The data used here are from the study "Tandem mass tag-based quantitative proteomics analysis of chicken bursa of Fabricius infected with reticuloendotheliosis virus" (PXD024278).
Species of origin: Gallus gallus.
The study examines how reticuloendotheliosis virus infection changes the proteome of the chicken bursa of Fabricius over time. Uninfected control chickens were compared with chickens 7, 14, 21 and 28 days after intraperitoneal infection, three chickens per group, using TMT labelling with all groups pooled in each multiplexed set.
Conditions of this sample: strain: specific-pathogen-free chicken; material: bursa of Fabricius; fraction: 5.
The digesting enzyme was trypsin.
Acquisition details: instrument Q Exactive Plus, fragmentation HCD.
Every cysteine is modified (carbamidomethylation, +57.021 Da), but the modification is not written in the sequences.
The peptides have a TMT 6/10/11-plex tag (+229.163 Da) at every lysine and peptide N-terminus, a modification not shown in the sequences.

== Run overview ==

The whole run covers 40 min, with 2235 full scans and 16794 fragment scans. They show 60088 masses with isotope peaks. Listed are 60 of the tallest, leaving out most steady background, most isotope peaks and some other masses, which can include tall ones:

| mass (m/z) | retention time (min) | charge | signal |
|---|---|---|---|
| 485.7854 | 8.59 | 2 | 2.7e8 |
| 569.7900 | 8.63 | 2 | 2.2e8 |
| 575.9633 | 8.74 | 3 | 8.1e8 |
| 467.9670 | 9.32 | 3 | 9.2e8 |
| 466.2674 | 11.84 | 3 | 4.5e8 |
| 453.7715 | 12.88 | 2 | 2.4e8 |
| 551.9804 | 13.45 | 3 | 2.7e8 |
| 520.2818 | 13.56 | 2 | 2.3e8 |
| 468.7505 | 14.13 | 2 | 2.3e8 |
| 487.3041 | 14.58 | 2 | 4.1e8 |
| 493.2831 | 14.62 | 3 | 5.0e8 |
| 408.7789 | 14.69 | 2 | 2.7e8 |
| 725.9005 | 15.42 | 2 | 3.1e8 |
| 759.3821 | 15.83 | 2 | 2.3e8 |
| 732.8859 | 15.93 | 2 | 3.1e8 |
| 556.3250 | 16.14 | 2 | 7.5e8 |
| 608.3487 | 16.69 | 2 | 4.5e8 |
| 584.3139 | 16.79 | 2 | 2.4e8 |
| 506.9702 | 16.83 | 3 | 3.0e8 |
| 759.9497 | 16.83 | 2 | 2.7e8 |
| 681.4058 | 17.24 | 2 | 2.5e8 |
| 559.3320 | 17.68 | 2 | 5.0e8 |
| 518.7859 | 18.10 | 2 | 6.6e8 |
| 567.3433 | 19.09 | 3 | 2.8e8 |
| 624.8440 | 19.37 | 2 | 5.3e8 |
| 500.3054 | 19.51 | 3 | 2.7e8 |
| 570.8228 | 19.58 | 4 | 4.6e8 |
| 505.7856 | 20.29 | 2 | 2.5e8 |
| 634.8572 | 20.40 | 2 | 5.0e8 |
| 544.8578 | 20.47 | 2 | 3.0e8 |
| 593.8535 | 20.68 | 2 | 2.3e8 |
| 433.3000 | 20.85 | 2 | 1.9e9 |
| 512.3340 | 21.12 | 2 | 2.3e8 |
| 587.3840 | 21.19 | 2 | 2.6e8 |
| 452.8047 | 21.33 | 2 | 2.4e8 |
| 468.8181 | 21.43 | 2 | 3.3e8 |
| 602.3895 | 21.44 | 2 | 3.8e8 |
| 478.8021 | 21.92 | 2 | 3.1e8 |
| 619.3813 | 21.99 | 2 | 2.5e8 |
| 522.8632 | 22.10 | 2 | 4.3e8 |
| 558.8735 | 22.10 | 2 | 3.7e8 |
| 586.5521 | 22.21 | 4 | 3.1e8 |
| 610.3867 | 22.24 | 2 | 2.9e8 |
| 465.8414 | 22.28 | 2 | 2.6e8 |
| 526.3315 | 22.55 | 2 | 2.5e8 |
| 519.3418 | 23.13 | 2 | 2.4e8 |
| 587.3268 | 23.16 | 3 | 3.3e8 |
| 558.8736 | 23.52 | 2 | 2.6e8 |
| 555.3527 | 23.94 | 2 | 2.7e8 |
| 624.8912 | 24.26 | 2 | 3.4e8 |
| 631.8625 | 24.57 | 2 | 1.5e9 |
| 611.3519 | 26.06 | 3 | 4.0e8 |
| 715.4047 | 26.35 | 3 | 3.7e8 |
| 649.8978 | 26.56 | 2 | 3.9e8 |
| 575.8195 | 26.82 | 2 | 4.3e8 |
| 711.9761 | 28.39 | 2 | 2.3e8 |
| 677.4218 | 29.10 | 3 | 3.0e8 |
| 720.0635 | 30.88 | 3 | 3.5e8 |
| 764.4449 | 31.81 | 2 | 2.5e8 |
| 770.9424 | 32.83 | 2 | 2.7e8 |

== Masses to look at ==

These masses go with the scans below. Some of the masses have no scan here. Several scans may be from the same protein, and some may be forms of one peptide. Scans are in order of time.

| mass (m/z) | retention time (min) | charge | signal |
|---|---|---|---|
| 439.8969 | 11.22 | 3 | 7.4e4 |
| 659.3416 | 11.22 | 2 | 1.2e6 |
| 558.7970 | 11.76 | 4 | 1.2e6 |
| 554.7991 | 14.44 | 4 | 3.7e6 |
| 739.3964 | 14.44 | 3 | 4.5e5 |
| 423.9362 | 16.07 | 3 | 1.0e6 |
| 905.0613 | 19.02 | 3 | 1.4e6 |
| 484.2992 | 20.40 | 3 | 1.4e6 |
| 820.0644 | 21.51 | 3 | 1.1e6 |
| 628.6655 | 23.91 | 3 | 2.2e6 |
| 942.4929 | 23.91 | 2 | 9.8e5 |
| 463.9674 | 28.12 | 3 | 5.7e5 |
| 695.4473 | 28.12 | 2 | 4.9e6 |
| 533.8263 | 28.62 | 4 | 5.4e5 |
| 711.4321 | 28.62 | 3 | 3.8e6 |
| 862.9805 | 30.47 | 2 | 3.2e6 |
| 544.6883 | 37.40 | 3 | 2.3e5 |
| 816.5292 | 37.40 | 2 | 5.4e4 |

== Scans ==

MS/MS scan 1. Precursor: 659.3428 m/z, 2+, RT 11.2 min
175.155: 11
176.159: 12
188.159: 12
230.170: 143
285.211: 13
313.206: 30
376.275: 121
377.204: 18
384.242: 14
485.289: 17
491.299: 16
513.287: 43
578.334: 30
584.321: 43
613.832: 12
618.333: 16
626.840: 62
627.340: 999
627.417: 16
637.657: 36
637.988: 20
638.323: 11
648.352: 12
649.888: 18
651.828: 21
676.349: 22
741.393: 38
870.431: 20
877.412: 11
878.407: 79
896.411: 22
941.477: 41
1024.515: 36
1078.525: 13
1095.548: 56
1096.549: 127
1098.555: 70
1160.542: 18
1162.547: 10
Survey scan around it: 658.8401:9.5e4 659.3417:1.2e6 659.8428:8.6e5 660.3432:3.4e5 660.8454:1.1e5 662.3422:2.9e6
Proposed sequence: M[Oxidation]AEYSDK
Match confidence: 0.90
Other candidates: none
Source protein: Complement C3 (A0A8V0X8L8)
Identified fragments: intact tag = 230.170 | y1 = 376.275 | b1 = 377.204 | b2-64 = 384.242 | y2 = 491.299 | b3-64 = 513.287 | y3 = 578.334 | precursor-64^2 = 627.340 | b4-64 = 676.349 | y4 = 741.393 | y5 = 870.431 | b6-64 = 878.407 | y6 = 941.477

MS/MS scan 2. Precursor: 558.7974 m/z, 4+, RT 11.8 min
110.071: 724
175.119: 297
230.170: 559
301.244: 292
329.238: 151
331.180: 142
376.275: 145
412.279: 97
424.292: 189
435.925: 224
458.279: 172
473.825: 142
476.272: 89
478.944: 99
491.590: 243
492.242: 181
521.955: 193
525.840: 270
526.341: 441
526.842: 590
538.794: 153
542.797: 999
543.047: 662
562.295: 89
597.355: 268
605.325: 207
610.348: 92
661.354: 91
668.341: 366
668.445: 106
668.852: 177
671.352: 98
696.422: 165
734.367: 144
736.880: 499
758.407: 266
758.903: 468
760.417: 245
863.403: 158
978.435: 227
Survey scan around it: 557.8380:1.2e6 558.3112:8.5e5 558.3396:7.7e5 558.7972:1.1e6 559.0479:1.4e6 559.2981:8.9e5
Proposed sequence: VM[Oxidation]QGVHKDEEISTER
Match confidence: 0.99
Other candidates: none
Source protein: Cordon-bleu WH2 repeat protein like 1 (COBLL1, A0A8V1A8V7)
Identified fragments: Imm-H = 110.071 | y1 = 175.119 | intact tag = 230.170 | a1 = 301.244 | b1 = 329.238 | b2 = 476.272 | y10^3 = 491.590 | y4 = 492.242 | precursor-64^4 = 542.797 | precursor-64^4 M+1 = 543.047 | b4-64 = 597.355 | y5 = 605.325 | int HKD = 610.348 | b4 = 661.354 | b5-64 = 696.422 | y6 = 734.367 | y10^2 = 736.880 | b5 = 760.417 | y7 = 863.403 | y8 = 978.435

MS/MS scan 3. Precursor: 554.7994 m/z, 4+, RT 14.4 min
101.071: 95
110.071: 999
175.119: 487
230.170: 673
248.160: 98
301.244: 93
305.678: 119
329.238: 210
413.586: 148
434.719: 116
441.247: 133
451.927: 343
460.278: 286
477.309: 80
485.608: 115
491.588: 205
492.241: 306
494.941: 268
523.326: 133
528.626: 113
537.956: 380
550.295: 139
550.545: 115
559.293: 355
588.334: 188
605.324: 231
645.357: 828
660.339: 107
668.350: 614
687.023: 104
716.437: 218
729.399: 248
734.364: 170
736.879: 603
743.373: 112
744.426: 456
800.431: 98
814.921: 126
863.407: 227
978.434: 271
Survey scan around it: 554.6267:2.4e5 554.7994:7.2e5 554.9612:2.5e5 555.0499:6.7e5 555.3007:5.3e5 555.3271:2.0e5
Compared with scan 2, this peptide measures about 15.99 Da lighter. Recurring here: that scan's y1, y4, y5, y6, y7, y8, y10^2 and y10^3. Moved by the same mass: that scan's b2 to 460.278, b4 to 645.357, b5 to 744.426.
Proposed sequence: VMQGVHKDEEISTER
Match confidence: 0.99
Other candidates: none
Source protein: Cordon-bleu WH2 repeat protein like 1 (COBLL1, A0A8V1A8V7)
Identified fragments: Imm-Q = 101.071 | Imm-H = 110.071 | y1 = 175.119 | intact tag = 230.170 | a1 = 301.244 | b1 = 329.238 | b7^3 = 413.586 | b6^2 = 441.247 | b8^3 = 451.927 | b2 = 460.278 | y10^3 = 491.588 | y4 = 492.241 | b9^3 = 494.941 | b10^3 = 537.956 | precursor-18^4 = 550.295 | precursor-17^4 = 550.545 | b3 = 588.334 | y5 = 605.324 | b4 = 645.357 | y9^2 = 668.350 | y6 = 734.364 | y10^2 = 736.879 | b5 = 744.426 | y12^2 = 814.921 | y7 = 863.407 | y8 = 978.434

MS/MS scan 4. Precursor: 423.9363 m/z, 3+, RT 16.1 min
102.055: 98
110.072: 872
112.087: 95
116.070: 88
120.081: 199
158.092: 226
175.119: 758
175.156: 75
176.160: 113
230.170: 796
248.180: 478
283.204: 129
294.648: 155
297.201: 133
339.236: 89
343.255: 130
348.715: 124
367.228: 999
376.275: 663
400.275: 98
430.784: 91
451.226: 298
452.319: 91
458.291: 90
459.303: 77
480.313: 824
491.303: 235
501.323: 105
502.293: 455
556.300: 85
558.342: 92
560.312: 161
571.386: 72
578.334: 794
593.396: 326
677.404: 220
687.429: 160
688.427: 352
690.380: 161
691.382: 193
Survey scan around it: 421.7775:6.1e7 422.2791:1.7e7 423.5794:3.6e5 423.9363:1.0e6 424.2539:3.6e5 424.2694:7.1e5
Proposed sequence: HLLVSDK
Match confidence: 0.90
Other candidates: none
Source protein: Carbohydrate sulfotransferase (CHST14, A0A8V0ZTL5)
Identified fragments: Imm-H = 110.072 | intact tag = 230.170 | b3^2 = 297.201 | a1 = 339.236 | b1 = 367.228 | y1 = 376.275 | a2 = 452.319 | b2 = 480.313 | y2 = 491.303 | y3 = 578.334 | b3 = 593.396 | y4 = 677.404

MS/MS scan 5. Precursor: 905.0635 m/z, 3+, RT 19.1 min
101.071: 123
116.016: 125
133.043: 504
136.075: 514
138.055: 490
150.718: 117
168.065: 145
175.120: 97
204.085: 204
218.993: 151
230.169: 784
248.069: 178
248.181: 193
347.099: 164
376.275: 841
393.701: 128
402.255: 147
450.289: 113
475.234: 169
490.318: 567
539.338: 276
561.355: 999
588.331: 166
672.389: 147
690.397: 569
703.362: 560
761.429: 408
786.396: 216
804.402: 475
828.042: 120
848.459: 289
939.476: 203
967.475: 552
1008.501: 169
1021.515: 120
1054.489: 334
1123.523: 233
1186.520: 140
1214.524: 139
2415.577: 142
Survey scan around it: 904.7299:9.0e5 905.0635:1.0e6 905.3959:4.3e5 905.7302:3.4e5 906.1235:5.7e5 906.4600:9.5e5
Proposed sequence: TAWDTYSCSGCADCSAEANK selected as M+1
Match confidence: 0.99
Other candidates: none
Source protein: Mucin 13, cell surface associated (MUC13, A0A8V0ZD76)
Identified fragments: Imm-C(cam) = 133.043 | Imm-Y = 136.075 | intact tag = 230.169 | int SC = 248.069 | int CAD = 347.099 | y1 = 376.275 | b2 = 402.255 | y2 = 490.318 | y3 = 561.355 | b3 = 588.331 | y4-18 = 672.389 | y4 = 690.397 | b4 = 703.362 | y5 = 761.429 | b5-18 = 786.396 | b5 = 804.402 | y6 = 848.459 | a6 = 939.476 | b6 = 967.475 | y7 = 1008.501 | b7 = 1054.489 | y8 = 1123.523 | b8 = 1214.524

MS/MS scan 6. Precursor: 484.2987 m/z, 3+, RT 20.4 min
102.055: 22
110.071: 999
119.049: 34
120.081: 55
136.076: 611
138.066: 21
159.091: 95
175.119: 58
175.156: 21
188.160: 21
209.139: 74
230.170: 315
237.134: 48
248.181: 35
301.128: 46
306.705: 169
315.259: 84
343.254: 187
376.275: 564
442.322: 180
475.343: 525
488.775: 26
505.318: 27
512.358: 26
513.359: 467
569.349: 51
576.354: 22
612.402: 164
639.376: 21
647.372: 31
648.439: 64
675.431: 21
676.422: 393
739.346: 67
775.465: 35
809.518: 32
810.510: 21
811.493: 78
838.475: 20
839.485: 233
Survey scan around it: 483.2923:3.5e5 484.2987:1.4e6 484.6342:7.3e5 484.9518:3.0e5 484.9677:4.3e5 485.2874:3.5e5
Proposed sequence: IVAYYHVK
Match confidence: 0.99
Other candidates: none
Source protein: Complement C3 (A0A8V0X8L8)
Identified fragments: Imm-H = 110.071 | Imm-Y = 136.076 | int HV-28 = 209.139 | intact tag = 230.170 | int HV = 237.134 | int YH = 301.128 | y3^2 = 306.705 | a1 = 315.259 | b1 = 343.254 | y1 = 376.275 | b2 = 442.322 | y2 = 475.343 | b6^2 = 488.775 | b3 = 513.359 | y3 = 612.402 | b4 = 676.422 | y4 = 775.465 | a5 = 811.493 | b5 = 839.485

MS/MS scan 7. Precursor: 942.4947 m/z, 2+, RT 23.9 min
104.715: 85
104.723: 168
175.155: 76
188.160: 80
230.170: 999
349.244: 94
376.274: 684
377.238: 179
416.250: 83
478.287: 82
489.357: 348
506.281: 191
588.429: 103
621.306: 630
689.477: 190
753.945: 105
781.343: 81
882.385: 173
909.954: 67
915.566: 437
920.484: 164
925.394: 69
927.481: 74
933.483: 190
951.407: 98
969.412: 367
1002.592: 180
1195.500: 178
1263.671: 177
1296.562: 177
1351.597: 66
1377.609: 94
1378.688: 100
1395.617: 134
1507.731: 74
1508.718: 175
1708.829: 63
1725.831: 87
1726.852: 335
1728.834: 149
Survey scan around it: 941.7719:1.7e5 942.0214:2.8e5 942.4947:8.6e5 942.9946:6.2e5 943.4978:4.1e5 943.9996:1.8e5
Proposed sequence: FEDCTSPETVIK
Match confidence: 0.99
Other candidates: none
Source protein: ATP-dependent RNA helicase DHX8 (DHX8, A0A8V0ZZF5)
Identified fragments: intact tag = 230.170 | a1 = 349.244 | y1 = 376.274 | b1 = 377.238 | a2 = 478.287 | y2 = 489.357 | b2 = 506.281 | y3 = 588.429 | b3 = 621.306 | y4 = 689.477 | b4 = 781.343 | b5 = 882.385 | y6 = 915.566 | precursor-18^2 = 933.483 | b6-18 = 951.407 | b6 = 969.412 | y7 = 1002.592 | b8 = 1195.500 | y9 = 1263.671 | b9 = 1296.562 | b10-18 = 1377.609 | y10 = 1378.688 | b10 = 1395.617 | y11 = 1507.731 | b11 = 1508.718

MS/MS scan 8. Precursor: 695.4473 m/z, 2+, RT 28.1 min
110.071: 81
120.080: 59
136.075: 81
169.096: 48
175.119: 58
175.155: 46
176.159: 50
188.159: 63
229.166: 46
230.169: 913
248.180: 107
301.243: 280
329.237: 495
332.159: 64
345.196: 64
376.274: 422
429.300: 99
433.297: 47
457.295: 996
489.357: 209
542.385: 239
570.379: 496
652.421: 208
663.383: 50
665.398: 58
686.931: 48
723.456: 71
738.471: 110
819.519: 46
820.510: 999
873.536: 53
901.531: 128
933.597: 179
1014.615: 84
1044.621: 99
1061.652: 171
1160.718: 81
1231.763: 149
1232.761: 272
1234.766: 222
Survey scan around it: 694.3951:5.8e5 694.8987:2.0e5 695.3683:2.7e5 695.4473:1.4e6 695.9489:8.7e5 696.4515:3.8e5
Proposed sequence: VQLPAYLK
Match confidence: 0.99
Other candidates: none
Source protein: CDGSH iron-sulfur domain-containing protein 2 (CISD2, A0A8V0YYM2)
Identified fragments: Imm-Y = 136.075 | int PA = 169.096 | intact tag = 230.169 | a1 = 301.243 | b1 = 329.237 | int PAY = 332.159 | y1 = 376.274 | a2 = 429.300 | b2 = 457.295 | y2 = 489.357 | a3 = 542.385 | b3 = 570.379 | y3 = 652.421 | precursor-17^2 = 686.931 | y4 = 723.456 | b5 = 738.471 | y5 = 820.510 | a6 = 873.536 | b6 = 901.531 | y6 = 933.597 | b7 = 1014.615 | y7-17 = 1044.621 | y7 = 1061.652

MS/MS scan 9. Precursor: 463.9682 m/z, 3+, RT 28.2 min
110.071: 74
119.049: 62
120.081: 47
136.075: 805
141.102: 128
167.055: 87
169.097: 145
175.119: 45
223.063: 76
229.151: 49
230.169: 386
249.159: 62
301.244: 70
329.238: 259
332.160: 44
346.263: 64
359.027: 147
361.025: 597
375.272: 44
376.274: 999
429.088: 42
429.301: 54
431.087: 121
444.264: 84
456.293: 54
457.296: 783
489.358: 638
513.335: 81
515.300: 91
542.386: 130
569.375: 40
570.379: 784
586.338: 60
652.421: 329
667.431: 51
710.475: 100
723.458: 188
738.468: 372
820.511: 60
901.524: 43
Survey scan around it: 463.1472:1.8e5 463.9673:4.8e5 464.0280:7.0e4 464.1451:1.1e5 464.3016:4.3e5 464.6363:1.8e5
Same neutral mass as scan 8, at another charge and at about the same time. The peaks in common include that scan's b3, b5, b6, y1, y2, y3, y4 and y5.
Proposed sequence: VQLPAYLK
Match confidence: 0.99
Other candidates: none
Source protein: CDGSH iron-sulfur domain-containing protein 2 (CISD2, A0A8V0YYM2)
Identified fragments: Imm-Y = 136.075 | int PA-28 = 141.102 | int PA = 169.097 | intact tag = 230.169 | a1 = 301.244 | b1 = 329.238 | int PAY = 332.160 | y1 = 376.274 | a2 = 429.301 | b2 = 457.296 | y2 = 489.358 | a3 = 542.386 | b3 = 570.379 | y3 = 652.421 | b4 = 667.431 | a5 = 710.475 | y4 = 723.458 | b5 = 738.468 | y5 = 820.511 | b6 = 901.524

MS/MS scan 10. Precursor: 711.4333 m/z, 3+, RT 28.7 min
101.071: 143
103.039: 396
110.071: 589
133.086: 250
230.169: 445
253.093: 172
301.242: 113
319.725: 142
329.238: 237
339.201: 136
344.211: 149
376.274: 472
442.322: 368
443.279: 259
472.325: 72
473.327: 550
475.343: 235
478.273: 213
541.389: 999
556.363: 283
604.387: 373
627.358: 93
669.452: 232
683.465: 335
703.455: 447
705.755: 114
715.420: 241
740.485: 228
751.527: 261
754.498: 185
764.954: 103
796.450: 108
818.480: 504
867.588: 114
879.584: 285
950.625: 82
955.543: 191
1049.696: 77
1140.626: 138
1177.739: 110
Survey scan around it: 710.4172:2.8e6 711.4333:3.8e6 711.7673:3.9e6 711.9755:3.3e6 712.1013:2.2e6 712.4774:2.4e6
Proposed sequence: VIVPLQLGQHDVEVK
Match confidence: 0.99
Other candidates: none
Source protein: Complement C3 (A0A8V0X8L8)
Identified fragments: Imm-Q = 101.071 | Imm-H = 110.071 | intact tag = 230.169 | int HD = 253.093 | a1 = 301.242 | b1 = 329.238 | int PLQ = 339.201 | y1 = 376.274 | b2 = 442.322 | y2 = 475.343 | y6^2 = 478.273 | b3 = 541.389 | y3 = 604.387 | y9^2 = 627.358 | y4 = 703.455 | precursor-17^3 = 705.755 | b11^2 = 715.420 | b5 = 751.527 | b12^2 = 764.954 | y12^2 = 796.450 | y5 = 818.480 | b6 = 879.584 | y6 = 955.543 | b8 = 1049.696 | y8 = 1140.626 | b9 = 1177.739

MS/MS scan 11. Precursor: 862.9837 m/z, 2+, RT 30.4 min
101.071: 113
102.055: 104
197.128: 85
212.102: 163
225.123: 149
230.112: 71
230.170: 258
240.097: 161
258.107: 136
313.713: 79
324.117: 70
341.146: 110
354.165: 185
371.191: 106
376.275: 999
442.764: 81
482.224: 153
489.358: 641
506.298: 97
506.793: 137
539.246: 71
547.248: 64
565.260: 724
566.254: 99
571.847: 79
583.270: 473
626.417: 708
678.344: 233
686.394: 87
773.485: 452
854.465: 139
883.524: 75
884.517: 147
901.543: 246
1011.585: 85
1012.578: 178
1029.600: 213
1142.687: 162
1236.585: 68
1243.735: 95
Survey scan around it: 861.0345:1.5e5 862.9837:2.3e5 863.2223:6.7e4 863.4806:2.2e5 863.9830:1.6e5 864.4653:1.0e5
Proposed sequence: EDLVYNIICK
Match confidence: 0.50
Other candidates: none
Source protein: Ephrin type-B receptor 2 (EPHB2, P28693), if the peptide is right
Identified fragments: Imm-E = 102.055 | intact tag = 230.170 | y1 = 376.275 | b4 = 686.394 | precursor-17^2 = 854.465

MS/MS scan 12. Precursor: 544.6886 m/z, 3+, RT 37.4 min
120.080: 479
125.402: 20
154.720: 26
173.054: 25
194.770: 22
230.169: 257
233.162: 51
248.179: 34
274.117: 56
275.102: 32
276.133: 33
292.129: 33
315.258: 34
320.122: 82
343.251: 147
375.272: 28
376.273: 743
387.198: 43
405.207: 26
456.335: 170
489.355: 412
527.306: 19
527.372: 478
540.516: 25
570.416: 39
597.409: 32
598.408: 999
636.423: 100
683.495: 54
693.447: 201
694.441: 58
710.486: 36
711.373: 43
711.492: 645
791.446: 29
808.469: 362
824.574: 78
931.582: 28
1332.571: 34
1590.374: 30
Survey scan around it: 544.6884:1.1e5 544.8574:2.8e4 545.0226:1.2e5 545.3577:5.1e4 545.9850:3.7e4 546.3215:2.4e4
Proposed sequence: LLAALIN[Deamidated]GFIK
Match confidence: 0.90
Other candidates: none
Source protein: VPS35 endosomal protein-sorting factor-like (C16orf62, A0A8V0YX79)
Identified fragments: Imm-F = 120.080 | int N[Deamidated]G = 173.054 | intact tag = 230.169 | a1 = 315.258 | int N[Deamidated]GF = 320.122 | b1 = 343.251 | y1 = 376.273 | b2 = 456.335 | y2 = 489.355 | b3 = 527.372 | a4 = 570.416 | b4 = 598.408 | y3 = 636.423 | a5 = 683.495 | y4 = 693.447 | b5 = 711.492 | y5-17 = 791.446 | y5 = 808.469 | b6 = 824.574

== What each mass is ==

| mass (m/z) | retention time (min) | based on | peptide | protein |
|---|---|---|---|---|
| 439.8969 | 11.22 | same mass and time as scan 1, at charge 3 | M[Oxidation]AEYSDK | Complement C3 (A0A8V0X8L8) |
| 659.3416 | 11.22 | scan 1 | M[Oxidation]AEYSDK | Complement C3 (A0A8V0X8L8) |
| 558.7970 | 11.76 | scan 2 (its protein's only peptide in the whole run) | VM[Oxidation]QGVHKDEEISTER | COBLL1 (rests on one peptide) |
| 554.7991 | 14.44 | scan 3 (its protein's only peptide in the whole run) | VMQGVHKDEEISTER | COBLL1 (rests on one peptide) |
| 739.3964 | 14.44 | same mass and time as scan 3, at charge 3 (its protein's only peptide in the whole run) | VMQGVHKDEEISTER | COBLL1 (rests on one peptide) |
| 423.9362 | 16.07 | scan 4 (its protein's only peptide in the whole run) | HLLVSDK | CHST14 (rests on one peptide) |
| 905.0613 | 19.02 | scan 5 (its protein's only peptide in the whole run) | TAWDTYSCSGCADCSAEANK selected as M+1 | MUC13 (rests on one peptide) |
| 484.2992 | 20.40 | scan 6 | IVAYYHVK | Complement C3 (A0A8V0X8L8) |
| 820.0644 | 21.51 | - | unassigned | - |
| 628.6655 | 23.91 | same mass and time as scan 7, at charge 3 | FEDCTSPETVIK | DHX8 |
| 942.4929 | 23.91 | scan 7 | FEDCTSPETVIK | DHX8 |
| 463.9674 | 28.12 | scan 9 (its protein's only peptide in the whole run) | VQLPAYLK | CISD2 (rests on one peptide) |
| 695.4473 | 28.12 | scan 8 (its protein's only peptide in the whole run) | VQLPAYLK | CISD2 (rests on one peptide) |
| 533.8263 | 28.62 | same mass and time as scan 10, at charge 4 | VIVPLQLGQHDVEVK | Complement C3 (A0A8V0X8L8) |
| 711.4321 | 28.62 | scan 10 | VIVPLQLGQHDVEVK | Complement C3 (A0A8V0X8L8) |
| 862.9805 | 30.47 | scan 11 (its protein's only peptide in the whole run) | EDLVYNIICK (uncertain) | EPHB2, if the peptide is right (rests on one peptide) |
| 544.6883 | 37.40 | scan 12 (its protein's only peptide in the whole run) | LLAALIN[Deamidated]GFIK | C16orf62 (rests on one peptide) |
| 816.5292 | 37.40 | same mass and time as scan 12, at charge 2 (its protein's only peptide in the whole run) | LLAALIN[Deamidated]GFIK | C16orf62 (rests on one peptide) |

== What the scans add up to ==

- Scans 1, 6 and 10: 3 peptides of Complement C3 (A0A8V0X8L8). These scans cover residues 724-731, 872-878 and 1088-1102 of its 1850 residues.